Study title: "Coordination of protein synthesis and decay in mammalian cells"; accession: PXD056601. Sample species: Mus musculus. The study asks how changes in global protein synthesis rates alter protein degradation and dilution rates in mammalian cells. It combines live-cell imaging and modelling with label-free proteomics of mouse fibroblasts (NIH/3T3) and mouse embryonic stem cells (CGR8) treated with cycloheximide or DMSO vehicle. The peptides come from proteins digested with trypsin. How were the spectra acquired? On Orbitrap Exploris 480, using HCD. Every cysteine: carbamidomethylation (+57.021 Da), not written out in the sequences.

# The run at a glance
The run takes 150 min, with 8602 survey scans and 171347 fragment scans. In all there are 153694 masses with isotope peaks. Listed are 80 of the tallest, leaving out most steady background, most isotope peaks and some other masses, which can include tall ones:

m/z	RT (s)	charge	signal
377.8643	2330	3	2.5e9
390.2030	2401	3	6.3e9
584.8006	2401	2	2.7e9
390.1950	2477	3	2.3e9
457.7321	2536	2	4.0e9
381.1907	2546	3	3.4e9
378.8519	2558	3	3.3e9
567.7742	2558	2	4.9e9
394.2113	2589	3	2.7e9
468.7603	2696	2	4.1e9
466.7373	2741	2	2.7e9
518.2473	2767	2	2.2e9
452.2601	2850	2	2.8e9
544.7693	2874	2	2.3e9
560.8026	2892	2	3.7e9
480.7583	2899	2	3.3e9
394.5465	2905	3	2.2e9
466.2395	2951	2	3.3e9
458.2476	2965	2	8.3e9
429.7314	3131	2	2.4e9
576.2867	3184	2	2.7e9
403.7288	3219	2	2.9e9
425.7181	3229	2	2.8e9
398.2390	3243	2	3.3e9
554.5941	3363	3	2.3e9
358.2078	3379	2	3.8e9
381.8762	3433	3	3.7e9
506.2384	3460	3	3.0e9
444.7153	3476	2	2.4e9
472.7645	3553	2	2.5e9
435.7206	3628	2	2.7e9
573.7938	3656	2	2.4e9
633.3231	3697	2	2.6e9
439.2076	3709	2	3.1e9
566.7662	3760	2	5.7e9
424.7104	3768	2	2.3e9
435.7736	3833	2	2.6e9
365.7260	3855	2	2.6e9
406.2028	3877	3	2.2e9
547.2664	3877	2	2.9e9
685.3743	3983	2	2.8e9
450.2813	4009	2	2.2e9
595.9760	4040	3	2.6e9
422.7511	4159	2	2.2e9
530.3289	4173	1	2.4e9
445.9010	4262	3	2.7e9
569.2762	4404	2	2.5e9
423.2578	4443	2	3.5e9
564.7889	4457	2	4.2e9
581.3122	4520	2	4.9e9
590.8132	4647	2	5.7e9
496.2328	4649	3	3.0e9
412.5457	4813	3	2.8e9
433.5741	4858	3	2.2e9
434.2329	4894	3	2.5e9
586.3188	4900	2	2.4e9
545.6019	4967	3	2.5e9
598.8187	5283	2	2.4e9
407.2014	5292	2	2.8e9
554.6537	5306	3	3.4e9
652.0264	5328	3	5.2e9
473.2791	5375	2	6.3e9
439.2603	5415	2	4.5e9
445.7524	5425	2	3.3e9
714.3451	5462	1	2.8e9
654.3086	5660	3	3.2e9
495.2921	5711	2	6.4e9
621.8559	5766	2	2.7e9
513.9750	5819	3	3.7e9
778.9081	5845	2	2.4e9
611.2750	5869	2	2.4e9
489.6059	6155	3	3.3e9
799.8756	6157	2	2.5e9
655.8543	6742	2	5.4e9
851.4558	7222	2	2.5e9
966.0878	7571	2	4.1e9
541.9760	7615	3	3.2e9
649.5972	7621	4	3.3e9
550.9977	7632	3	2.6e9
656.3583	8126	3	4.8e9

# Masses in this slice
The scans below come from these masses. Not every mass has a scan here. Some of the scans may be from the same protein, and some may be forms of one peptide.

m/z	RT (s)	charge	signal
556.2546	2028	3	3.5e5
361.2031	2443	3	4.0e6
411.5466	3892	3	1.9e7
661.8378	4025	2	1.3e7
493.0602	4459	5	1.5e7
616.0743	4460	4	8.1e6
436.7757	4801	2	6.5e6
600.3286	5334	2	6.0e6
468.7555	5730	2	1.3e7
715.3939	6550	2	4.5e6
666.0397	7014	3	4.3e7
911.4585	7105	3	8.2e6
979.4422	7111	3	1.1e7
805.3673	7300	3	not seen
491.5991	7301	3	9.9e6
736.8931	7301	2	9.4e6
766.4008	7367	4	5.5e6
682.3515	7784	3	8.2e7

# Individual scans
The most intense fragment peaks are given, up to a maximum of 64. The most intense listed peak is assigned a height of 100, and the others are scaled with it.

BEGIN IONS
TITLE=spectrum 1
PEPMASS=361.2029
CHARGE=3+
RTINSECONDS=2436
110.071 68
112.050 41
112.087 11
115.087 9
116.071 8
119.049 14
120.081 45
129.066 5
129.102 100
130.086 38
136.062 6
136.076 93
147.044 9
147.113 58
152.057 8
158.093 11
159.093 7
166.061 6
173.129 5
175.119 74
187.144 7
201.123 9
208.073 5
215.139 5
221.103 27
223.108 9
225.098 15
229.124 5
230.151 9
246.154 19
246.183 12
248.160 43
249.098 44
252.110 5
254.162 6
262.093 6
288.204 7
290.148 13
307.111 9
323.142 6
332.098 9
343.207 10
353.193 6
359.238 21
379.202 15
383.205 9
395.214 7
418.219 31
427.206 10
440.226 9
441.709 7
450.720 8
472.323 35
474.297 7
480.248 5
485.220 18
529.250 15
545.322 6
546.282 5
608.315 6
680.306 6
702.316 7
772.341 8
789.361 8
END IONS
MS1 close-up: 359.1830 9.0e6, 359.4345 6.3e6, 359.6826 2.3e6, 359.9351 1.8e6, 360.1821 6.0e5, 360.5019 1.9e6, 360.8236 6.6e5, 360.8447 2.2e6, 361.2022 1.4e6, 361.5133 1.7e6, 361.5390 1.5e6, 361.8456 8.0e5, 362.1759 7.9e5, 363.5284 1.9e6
Possible peptides:
1. SHKSPADIVK (firm, 99%)
Protein: Calcium-binding protein 39 (Cab39, Q06138)
Marked peaks:
ion	m/z
y1	147.113
y2	246.183
y4	474.297
b2	225.098
b3	353.193
b4	440.226
b6	608.315
y1-18	129.102
y1-17	130.086
imm. H	110.071

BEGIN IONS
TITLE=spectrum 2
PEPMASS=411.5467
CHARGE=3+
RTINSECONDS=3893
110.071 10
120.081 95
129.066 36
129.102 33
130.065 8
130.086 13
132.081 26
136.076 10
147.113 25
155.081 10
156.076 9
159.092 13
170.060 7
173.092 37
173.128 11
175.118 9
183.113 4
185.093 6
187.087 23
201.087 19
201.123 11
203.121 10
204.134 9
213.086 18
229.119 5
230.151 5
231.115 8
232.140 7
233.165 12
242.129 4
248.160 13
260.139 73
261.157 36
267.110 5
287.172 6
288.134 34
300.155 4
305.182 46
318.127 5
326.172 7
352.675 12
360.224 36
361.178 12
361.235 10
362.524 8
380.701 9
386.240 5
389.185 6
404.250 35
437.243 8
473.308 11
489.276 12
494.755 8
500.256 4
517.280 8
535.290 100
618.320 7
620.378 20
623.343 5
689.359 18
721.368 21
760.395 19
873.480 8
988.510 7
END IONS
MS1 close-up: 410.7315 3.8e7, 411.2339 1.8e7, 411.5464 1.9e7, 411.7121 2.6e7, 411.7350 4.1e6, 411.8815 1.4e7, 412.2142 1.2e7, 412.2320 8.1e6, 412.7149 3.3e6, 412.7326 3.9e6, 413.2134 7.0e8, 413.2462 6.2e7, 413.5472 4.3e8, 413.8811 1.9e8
Possible peptides:
1. FPDLAAEKEGR (firm, 99%)
Protein: Coiled-coil domain-containing protein 25 (Ccdc25, Q78PG9)
Marked peaks:
ion	m/z
y1	175.118
y2	232.140
y3	361.178
y4	489.276
y5	618.320
y6	689.359
y7	760.395
y7^2+	380.701
y8	873.480
y8^2+	437.243
y9	988.510
y9^2+	494.755
y10^3+	362.524
imm. F	120.081
Looks chimeric with: AEFIVGGK, charge 2, m/z 410.73; its peaks: y1 147.113, b2 201.087, y2 204.134, y3 261.157, y4 360.224, y5 473.308, y6 620.378

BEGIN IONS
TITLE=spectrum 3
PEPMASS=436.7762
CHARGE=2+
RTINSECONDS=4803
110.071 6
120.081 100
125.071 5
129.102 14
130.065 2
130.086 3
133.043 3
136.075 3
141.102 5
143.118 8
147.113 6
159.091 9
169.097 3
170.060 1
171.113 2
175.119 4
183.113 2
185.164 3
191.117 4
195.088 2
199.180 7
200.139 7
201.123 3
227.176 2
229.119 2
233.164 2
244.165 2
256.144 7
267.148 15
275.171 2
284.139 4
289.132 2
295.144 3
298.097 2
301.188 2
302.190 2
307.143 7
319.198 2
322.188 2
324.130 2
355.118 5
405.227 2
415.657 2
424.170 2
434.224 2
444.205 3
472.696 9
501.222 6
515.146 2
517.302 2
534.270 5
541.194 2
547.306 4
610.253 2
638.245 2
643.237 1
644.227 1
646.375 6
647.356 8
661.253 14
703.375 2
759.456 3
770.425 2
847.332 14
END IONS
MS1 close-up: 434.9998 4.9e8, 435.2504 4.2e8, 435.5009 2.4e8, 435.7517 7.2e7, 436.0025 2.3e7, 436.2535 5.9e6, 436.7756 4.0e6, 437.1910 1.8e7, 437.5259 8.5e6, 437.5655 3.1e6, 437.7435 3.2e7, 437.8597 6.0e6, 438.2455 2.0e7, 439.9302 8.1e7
Possible peptides:
1. LLVLDATK (good, 90%)
Protein: 3-phosphoinositide-dependent protein kinase 1 (Pdpk1, Q9Z2A0)
Marked peaks:
ion	m/z
y1	147.113
y3	319.198
y4	434.224
y5	547.306
y6	646.375
y7	759.456
b2	227.176
y1-18	129.102
y1-17	130.086
y3-18	301.188
a2	199.180

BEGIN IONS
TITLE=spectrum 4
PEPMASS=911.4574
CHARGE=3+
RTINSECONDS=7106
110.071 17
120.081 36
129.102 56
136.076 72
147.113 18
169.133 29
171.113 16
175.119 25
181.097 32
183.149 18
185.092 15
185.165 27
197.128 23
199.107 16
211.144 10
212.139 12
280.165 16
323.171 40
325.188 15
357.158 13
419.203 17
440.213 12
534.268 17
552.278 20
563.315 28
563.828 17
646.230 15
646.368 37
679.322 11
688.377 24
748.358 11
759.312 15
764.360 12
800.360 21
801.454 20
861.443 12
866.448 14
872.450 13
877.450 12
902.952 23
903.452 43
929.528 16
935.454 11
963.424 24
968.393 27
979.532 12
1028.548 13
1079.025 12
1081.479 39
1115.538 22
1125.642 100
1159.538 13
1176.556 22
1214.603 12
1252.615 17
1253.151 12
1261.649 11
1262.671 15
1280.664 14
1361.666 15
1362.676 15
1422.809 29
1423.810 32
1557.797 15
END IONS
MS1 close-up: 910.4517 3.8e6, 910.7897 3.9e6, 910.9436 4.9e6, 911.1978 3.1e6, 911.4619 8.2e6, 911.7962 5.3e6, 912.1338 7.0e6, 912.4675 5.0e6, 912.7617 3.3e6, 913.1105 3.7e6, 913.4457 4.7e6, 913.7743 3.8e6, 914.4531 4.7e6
Possible peptides:
1. QTPPQPMQCELPTVPVQIGSHFLK (good, 90%)
Protein: Granule associated Rac and RHOG effector 1 (Garre1, Q8C5X1)
Marked peaks:
ion	m/z
y1	147.113
y6	688.377
y7	801.454
y8	929.528
y10	1125.642
y13	1422.809
b5	552.278
y1-18	129.102
b5-18	534.268
PPQ internal	323.171
PVQ internal	325.188
QPM internal	357.158
PMQCE internal	646.230
PPQPMQ internal	679.322
PMQCEL internal	759.312
imm. H	110.071
imm. F	120.081
y13 M+1	1423.810

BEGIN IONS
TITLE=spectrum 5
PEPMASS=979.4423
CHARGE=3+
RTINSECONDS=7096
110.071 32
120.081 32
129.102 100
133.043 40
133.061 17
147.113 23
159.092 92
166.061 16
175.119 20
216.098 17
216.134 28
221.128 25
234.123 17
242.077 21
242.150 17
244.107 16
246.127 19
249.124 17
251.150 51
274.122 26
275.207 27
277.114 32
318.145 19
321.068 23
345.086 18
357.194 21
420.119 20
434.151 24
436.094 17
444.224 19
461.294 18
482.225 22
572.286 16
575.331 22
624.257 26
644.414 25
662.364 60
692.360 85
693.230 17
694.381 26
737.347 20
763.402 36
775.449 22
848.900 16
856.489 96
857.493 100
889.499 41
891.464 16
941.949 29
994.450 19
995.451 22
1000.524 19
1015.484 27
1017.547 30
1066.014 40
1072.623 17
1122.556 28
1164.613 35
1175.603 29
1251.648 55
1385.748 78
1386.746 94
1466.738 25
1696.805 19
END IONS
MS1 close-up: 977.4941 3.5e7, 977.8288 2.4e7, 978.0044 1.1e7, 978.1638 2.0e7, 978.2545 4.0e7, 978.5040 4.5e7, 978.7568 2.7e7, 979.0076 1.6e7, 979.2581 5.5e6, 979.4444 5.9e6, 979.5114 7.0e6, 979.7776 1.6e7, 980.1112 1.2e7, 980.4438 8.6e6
Possible peptides:
1. GSDCCLLTFSVDDSQSFQNLSNWKK (firm, 99%)
Protein: Ras-related protein Rab-9A (Rab9a, Q9R0M6)
Marked peaks:
ion	m/z
y1	147.113
y2	275.207
y3	461.294
y4	575.331
y5	662.364
y6	775.449
y7	889.499
y8	1017.547
y9	1164.613
y10	1251.648
y12	1466.738
y14	1696.805
y14^2+	848.900
y16^2+	941.949
y17^2+	1015.484
y18^2+	1066.014
y19^2+	1122.556
b4	420.119
b6	693.230
y1-18	129.102
y8-17	1000.524
b3-18	242.077
CCL internal	434.151
DCC internal	436.094
imm. F	120.081
imm. C(cam)	133.043
imm. W	159.092
Looks chimeric with: LHDEEIQELQAQIQEQHVQIDVDVSKPDLTAALR, charge 4, m/z 978.00; its peaks: y1 175.119, b2 251.150, y6 644.414, b6 737.347, y8 856.489, b8 994.450

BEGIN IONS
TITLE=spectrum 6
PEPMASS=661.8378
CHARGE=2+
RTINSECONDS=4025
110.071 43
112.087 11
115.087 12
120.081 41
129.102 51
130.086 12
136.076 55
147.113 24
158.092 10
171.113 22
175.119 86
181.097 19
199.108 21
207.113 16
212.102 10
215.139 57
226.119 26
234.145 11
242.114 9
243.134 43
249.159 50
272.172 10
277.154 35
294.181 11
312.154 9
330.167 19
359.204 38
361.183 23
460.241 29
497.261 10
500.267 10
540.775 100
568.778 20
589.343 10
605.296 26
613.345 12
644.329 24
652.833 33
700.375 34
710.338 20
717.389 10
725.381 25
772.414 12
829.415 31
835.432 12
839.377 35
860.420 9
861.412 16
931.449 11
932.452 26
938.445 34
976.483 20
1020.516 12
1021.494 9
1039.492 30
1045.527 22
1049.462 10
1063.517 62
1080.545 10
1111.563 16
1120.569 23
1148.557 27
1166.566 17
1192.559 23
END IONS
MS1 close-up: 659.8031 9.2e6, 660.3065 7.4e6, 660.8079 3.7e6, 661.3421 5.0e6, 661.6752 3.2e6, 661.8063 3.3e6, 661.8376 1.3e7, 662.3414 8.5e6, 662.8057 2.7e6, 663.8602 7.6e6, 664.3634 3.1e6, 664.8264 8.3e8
Possible peptides:
1. LESFESLRGER (firm, 99%)
Protein: Rho guanine nucleotide exchange factor 2 (Arhgef2, Q60875)
Marked peaks:
ion	m/z
y1	175.119
y3	361.183
y6^2+	359.204
y8^2+	497.261
y9	1080.545
y9^2+	540.775
y10^2+	605.296
b2	243.134
b3	330.167
b10	1148.557
y1-17	158.092
y5-17	613.345
y6-17	700.375
y7-17	829.415
y8-17	976.483
y9-17	1063.517
y10-17	1192.559
b3-18	312.154
a2	215.139
a10	1120.569
precursor-18^2+	652.833
imm. R-17	112.087
imm. F	120.081

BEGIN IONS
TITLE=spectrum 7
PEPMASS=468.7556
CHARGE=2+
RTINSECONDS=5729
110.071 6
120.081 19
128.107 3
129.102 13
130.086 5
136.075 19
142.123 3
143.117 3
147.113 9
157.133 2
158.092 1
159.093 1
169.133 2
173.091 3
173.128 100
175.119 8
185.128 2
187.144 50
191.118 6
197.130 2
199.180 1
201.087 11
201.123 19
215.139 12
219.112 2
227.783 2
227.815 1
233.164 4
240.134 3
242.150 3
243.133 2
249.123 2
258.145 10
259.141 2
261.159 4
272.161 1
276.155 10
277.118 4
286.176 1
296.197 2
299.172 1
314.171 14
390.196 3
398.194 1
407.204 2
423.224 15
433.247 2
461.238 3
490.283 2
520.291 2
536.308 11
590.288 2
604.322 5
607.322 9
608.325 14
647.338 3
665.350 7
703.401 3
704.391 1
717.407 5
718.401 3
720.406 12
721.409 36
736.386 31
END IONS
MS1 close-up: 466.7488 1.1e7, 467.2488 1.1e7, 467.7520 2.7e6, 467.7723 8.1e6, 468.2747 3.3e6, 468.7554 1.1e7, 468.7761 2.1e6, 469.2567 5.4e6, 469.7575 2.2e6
Possible peptides:
1. SLAELFEK (firm, 99%)
Protein: Acyl-CoA-binding domain-containing protein 6 (Acbd6, Q9D061)
Marked peaks:
ion	m/z
y1	147.113
y2	276.155
y3	423.224
y4	536.308
y5	665.350
y6	736.386
b2	201.123
b3	272.161
y1-18	129.102
y1-17	130.086
y2-18	258.145
y5-18	647.338
a2	173.128
LA-28 internal	157.133
AE-28 internal	173.091
LA internal	185.128
AE internal	201.087
EL-28 internal	215.139
LF-28 internal	233.164
EL internal	243.133
FE-28 internal	249.123
LF internal	261.159
FE internal	277.118
LAE internal	314.171
AELF internal	461.238
imm. F	120.081

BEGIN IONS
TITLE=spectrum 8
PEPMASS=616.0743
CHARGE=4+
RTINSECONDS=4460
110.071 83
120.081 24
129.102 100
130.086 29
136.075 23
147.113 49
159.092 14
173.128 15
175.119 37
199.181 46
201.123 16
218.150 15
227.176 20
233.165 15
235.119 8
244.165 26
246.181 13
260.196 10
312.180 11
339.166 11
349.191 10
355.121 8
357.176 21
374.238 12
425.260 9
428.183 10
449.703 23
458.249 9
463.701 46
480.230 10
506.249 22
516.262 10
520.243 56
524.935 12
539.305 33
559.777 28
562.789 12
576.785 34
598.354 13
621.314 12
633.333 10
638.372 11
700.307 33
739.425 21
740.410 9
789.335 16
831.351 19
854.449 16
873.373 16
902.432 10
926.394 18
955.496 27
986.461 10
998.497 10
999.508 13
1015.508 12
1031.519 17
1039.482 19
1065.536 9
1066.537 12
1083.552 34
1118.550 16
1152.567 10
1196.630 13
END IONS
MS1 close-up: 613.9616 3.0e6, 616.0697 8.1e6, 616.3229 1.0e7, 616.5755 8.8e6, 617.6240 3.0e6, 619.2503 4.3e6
Possible peptides:
1. ILATEDRSEHLIQTDTVNLHR (firm, 99%)
Protein: Ras-related protein Rab-9A (Rab9a, Q9R0M6)
Marked peaks:
ion	m/z
y1	175.119
y2	312.180
y3	425.260
y4	539.305
y5	638.372
y6	739.425
y7	854.449
y8	955.496
y9	1083.552
y10	1196.630
b2	227.176
b9	1015.508
b10	1152.567
b10^2+	576.785
b11^2+	633.333
y9-18	1065.536
y9-17	1066.537
a2	199.181
imm. H	110.071

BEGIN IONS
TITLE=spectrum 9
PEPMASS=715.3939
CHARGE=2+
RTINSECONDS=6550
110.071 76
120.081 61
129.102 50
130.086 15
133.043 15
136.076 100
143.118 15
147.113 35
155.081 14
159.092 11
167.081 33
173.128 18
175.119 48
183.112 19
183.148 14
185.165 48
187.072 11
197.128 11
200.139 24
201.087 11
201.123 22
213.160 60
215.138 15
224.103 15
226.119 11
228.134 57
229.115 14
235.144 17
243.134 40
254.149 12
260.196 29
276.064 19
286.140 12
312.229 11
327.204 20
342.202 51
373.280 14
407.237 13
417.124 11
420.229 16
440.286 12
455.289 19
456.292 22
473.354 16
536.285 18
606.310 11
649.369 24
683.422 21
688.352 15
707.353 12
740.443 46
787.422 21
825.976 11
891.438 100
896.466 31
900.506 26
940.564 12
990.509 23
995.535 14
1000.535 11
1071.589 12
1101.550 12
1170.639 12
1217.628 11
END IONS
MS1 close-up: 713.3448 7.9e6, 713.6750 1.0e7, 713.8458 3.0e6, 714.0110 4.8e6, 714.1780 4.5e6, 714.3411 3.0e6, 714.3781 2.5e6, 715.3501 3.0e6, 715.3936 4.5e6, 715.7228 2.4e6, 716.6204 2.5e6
Possible peptides:
1. IVVQVPSTWCLK (firm, 99%)
Protein: Granule associated Rac and RHOG effector 1 (Garre1, Q8C5X1)
Marked peaks:
ion	m/z
y1	147.113
y2	260.196
y3	420.229
y4	606.310
y5	707.353
y7	891.438
y8	990.509
y10	1217.628
b2	213.160
b3	312.229
b4	440.286
y1-18	129.102
y1-17	130.086
y9-17	1101.550
a2	185.165
PST internal	286.140
VVQ internal	327.204
imm. C(cam)	133.043
imm. W	159.092

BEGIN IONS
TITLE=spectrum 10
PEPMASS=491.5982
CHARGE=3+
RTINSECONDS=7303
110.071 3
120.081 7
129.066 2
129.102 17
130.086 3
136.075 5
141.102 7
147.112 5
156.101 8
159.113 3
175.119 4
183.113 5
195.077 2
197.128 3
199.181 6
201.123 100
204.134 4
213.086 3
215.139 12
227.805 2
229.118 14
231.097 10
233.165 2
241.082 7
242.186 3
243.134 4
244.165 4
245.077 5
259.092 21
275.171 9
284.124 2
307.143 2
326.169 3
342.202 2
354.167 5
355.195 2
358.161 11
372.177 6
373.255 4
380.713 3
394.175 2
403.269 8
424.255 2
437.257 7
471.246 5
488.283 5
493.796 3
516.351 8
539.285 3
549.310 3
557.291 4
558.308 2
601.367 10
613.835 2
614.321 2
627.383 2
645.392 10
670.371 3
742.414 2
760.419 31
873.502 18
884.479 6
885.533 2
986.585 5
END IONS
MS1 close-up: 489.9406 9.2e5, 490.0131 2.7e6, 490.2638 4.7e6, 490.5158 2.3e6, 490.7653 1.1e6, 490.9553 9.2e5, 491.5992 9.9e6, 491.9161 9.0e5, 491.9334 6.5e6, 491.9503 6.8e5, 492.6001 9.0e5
Possible peptides:
1. DIEEIIDELKAGK (firm, 99%)
Protein: NADH dehydrogenase [ubiquinone] flavoprotein 2, mitochondrial (Ndufv2, Q9D6J6)
Marked peaks:
ion	m/z
y1	147.112
y2	204.134
y3	275.171
y4	403.269
y5	516.351
y6	645.392
y7	760.419
y7^2+	380.713
y8	873.502
y8^2+	437.257
y9	986.585
y9^2+	493.796
b2	229.118
b3	358.161
y1-18	129.102
y1-17	130.086
y6-18	627.383
y7-18	742.414
y10-18^2+	549.310
y11-18^2+	613.835
y11-17^2+	614.321
y12-18^2+	670.371
a2	201.123
AG internal	129.066
IE-28 internal	215.139
EE-28 internal	231.097
EE-18 internal	241.082
LK internal	242.186
IE internal	243.134
DE internal	245.077
EE internal	259.092
IID internal	342.202
IEE-18 internal	354.167
IEE internal	372.177
EIID internal	471.246

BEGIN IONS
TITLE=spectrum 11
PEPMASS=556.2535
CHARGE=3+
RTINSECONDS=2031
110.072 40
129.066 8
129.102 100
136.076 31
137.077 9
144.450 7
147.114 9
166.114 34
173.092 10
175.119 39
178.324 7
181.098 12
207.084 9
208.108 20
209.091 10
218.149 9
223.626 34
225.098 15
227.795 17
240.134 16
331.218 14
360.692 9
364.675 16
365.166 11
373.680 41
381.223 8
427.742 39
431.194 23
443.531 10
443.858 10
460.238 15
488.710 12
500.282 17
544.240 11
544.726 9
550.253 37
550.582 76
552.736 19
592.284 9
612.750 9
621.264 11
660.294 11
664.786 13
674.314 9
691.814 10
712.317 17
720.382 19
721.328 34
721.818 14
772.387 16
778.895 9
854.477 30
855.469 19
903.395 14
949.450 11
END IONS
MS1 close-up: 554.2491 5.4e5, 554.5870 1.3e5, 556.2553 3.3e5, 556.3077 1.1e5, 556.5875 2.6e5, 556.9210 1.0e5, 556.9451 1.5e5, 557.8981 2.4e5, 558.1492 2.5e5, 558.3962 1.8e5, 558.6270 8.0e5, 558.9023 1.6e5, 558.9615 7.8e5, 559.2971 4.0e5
Possible peptides:
1. QPLSHQDDQGDDRR (firm, 99%)
Protein: Centrosomal protein of 128 kDa (Cep128, Q8BI22)
Marked peaks:
ion	m/z
y1	175.119
y2	331.218
y2^2+	166.114
y3^2+	223.626
y6^2+	373.680
y7^2+	431.194
y8^2+	488.710
y9^2+	552.736
y10^2+	621.264
y11^2+	664.786
y12^2+	721.328
y4-17	544.240
y6-18^2+	364.675
y6-17^2+	365.166
y10-17^2+	612.750
y12-18^2+	712.317
b2-18	208.108
b2-17	209.091
b6-17	674.314
b8-18	903.395
precursor-18^3+	550.253
precursor-17^3+	550.582
SH internal	225.098
imm. H	110.072

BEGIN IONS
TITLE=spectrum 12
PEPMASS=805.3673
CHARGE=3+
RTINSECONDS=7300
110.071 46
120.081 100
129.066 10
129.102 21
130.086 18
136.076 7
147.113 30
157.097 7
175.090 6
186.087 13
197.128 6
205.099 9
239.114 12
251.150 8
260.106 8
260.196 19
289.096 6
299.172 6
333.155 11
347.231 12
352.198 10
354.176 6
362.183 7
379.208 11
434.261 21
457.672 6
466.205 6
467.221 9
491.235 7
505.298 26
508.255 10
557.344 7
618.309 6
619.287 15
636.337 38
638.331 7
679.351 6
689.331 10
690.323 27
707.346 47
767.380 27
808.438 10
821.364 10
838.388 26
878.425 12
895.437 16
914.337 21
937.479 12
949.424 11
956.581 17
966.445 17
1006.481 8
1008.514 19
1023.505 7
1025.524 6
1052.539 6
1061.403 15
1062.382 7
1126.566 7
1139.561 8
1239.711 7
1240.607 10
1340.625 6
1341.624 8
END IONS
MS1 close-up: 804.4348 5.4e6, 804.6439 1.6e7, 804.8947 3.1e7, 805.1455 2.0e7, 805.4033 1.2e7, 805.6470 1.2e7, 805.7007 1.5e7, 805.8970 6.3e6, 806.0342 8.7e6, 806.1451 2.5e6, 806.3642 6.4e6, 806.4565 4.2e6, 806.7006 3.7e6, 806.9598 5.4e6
Possible peptides:
1. GFHDNNNDFLTMAECQFIIK (firm, 99%)
Protein: Anoctamin-10 (Ano10, Q8BH79)
Marked peaks:
ion	m/z
y1	147.113
y2	260.196
y6	808.438
y7	937.479
y8	1008.514
y9	1139.561
y10	1240.607
b2	205.099
b8	914.337
b8^2+	457.672
b9	1061.403
y1-18	129.102
y1-17	130.086
imm. H	110.071
imm. F	120.081
Looks chimeric with: QLHEQAMQFGQLLTHLDTTQQMMASSLK, charge 4, m/z 804.64; its peaks: y3 347.231, b3 379.208, y4 434.261, y5 505.298, y6 636.337, b6 707.346, y7 767.380, b7 838.388, y8 895.437, b8 966.445, y12 1340.625

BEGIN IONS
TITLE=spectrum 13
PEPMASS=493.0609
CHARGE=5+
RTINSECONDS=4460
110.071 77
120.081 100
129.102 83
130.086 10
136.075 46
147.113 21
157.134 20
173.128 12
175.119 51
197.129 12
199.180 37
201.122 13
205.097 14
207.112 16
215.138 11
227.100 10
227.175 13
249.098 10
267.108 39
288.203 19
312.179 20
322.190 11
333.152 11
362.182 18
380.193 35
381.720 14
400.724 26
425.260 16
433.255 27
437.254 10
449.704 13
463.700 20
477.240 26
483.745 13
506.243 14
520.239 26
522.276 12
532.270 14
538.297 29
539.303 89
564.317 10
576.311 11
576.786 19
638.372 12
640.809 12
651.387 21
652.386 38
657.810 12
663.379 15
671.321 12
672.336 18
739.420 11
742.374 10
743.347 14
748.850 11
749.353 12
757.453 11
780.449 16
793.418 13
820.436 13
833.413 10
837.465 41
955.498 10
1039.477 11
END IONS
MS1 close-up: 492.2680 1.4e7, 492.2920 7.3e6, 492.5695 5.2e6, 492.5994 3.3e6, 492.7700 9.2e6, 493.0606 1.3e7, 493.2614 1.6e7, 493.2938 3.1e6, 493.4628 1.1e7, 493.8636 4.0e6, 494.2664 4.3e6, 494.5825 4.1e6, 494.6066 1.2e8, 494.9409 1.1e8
The same neutral mass as scan 8, at another charge and at about the same time. Recurring here: that scan's b10^2+, y1, y2, y3, y4, y5, y6 and y8.
Possible peptides:
1. ILATEDRSEHLIQTDTVNLHR (good, 90%)
Protein: Ras-related protein Rab-9A (Rab9a, Q9R0M6)
Marked peaks:
ion	m/z
y1	175.119
y2	312.179
y3	425.260
y4	539.303
y5	638.372
y6	739.420
y8	955.498
b2	227.175
b10^2+	576.786
y4-17	522.276
a2	199.180
EHL-18 internal	362.182
EHL internal	380.193
imm. H	110.071

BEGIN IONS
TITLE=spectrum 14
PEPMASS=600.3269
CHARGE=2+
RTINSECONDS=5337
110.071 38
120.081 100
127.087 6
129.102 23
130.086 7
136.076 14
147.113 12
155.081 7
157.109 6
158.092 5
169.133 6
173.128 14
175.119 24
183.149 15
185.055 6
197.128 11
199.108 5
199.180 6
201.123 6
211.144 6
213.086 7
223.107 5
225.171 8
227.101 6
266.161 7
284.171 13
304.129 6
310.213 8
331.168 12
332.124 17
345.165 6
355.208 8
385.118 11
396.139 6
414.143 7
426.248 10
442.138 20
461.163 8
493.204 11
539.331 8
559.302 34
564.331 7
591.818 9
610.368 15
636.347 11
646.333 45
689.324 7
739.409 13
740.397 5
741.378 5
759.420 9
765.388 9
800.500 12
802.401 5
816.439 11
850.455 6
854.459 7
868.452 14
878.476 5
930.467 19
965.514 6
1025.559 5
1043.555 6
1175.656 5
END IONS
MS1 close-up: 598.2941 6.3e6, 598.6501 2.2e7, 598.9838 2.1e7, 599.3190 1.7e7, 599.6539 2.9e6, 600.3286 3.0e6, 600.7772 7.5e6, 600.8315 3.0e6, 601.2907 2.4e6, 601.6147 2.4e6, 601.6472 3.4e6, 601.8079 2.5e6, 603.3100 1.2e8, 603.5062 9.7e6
Possible peptides:
1. RLPGPDELFR (firm, 99%)
Protein: UPF0690 protein C1orf52 homolog (Q9CWU4)
Marked peaks:
ion	m/z
y1	175.119
y8	930.467
y9	1043.555
b6	636.347
b7	765.388
b8	878.476
y1-18	157.109
y1-17	158.092
y5-18^2+	331.168
precursor-17^2+	591.818
imm. F	120.081

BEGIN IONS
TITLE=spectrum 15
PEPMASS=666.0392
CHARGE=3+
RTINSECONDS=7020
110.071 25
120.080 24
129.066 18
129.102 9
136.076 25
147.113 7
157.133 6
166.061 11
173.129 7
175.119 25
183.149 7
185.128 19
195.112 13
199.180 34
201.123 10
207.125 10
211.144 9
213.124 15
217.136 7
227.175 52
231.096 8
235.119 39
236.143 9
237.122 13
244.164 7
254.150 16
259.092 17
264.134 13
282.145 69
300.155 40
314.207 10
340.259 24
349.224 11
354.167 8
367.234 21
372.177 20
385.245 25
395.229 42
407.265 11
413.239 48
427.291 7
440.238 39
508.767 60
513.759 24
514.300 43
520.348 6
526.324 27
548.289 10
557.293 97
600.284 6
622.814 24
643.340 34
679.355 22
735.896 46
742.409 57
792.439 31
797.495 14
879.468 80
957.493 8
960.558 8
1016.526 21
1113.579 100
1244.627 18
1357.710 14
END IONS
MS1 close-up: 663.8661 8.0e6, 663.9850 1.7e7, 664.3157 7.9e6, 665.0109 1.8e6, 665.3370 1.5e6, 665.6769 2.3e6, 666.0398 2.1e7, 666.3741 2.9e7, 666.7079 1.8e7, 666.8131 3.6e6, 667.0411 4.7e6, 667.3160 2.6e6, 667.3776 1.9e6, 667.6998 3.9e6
Possible peptides:
1. LLGELILDRHNFTIMT(-h2o)K (speculative, 15%)
2. LLGELILDRHNFT(-h2o)IMTK (speculative, 5%)
3. LLGELILD(-h2o)RHNFTIMTK (speculative, 5%)
4. LLGELLLD(-h2o)RHNFTIMTK (speculative, 5%)
5. anything else (fair, 70%)
Protein: Calcium-binding protein 39 (Cab39, Q06138) (or a close relative), if the peptide is right
Marked peaks under the best match:
ion	m/z
y1	147.113
y10	1244.627
y10^2+	622.814
y11	1357.710
y11^2+	679.355
y12^2+	735.896
y13^2+	792.439
b2	227.175
b4	413.239
b5	526.324
y1-18	129.102
y2-17	213.124
b4-18	395.229
a2	199.180
a4	385.245
LGE-18 internal	282.145
LGE internal	300.155
LIL internal	340.259
imm. H	110.071
imm. F	120.080

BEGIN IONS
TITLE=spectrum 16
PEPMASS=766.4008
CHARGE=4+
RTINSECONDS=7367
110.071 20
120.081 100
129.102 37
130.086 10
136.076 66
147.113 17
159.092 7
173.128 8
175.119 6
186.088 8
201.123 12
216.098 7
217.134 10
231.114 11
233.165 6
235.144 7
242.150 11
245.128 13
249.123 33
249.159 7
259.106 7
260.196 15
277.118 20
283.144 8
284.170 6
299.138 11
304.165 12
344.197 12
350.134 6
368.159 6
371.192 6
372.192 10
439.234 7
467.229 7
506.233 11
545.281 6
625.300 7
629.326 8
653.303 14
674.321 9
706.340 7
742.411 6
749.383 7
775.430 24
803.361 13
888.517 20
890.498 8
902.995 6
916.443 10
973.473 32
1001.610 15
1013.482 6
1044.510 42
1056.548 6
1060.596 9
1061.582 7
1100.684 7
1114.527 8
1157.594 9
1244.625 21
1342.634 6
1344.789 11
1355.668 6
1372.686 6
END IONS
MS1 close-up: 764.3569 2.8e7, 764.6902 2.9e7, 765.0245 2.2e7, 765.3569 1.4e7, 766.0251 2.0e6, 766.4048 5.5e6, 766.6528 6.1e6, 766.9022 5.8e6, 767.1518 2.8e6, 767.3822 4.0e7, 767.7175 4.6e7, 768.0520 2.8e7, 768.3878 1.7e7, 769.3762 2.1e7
Possible peptides:
1. EFIYYADVKEPESFPFVILGNKTDIK (good, 90%)
Protein: Ras-related protein Rab-9A (Rab9a, Q9R0M6)
Marked peaks:
ion	m/z
y1	147.113
y2	260.196
y7	775.430
y8	888.517
y9	1001.610
y12	1344.789
y16^2+	902.995
b2	277.118
b11	1355.668
y1-18	129.102
y1-17	130.086
b2-18	259.106
b3-18	372.192
a2	249.123
FP-28 internal	217.134
FP internal	245.128
PFV internal	344.197
YAD internal	350.134
imm. F	120.081
imm. Y	136.076
Looks chimeric with: VGFYVNTFQSIAGLEENFHK, charge 3, m/z 767.38; its peaks: y2 284.170, b3 304.165, b4 467.229, y4 545.281, y5 674.321, y8 973.473, y9 1044.510, y10 1157.594, y11 1244.625, y12 1372.686

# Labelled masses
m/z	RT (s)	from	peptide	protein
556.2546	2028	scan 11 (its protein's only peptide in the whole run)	QPLSHQDDQGDDRR	Cep128 (rests on one peptide)
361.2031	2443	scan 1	SHKSPADIVK	Cab39
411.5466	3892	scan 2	FPDLAAEKEGR	Ccdc25
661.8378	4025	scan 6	LESFESLRGER	Arhgef2
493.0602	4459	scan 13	ILATEDRSEHLIQTDTVNLHR	Rab9a
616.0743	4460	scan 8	ILATEDRSEHLIQTDTVNLHR	Rab9a
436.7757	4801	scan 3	LLVLDATK	Pdpk1
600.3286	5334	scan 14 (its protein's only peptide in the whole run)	RLPGPDELFR	UPF0690 protein C1orf52 homolog (Q9CWU4) (rests on one peptide)
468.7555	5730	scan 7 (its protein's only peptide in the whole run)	SLAELFEK	Acbd6 (rests on one peptide)
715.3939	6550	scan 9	IVVQVPSTWCLK	Garre1
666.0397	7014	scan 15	LLGELILDRHNFTIMT(-h2o)K (only a guess)	Cab39 (or a close relative), if the peptide is right
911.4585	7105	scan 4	QTPPQPMQCELPTVPVQIGSHFLK	Garre1
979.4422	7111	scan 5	GSDCCLLTFSVDDSQSFQNLSNWKK	Rab9a
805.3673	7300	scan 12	GFHDNNNDFLTMAECQFIIK	Ano10
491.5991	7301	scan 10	DIEEIIDELKAGK	Ndufv2
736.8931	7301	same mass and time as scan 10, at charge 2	DIEEIIDELKAGK	Ndufv2
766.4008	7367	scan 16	EFIYYADVKEPESFPFVILGNKTDIK	Rab9a
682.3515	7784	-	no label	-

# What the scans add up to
- Scans 4 and 9: 2 peptides of Granule associated Rac and RHOG effector 1 (Garre1, Q8C5X1). These scans cover residues 325-348 and 442-453 of its 1059 residues.
- Scans 5, 8, 13 and 16: 3 peptides of Ras-related protein Rab-9A (Rab9a, Q9R0M6). These scans cover residues 79-129 and 172-192 of its 201 residues.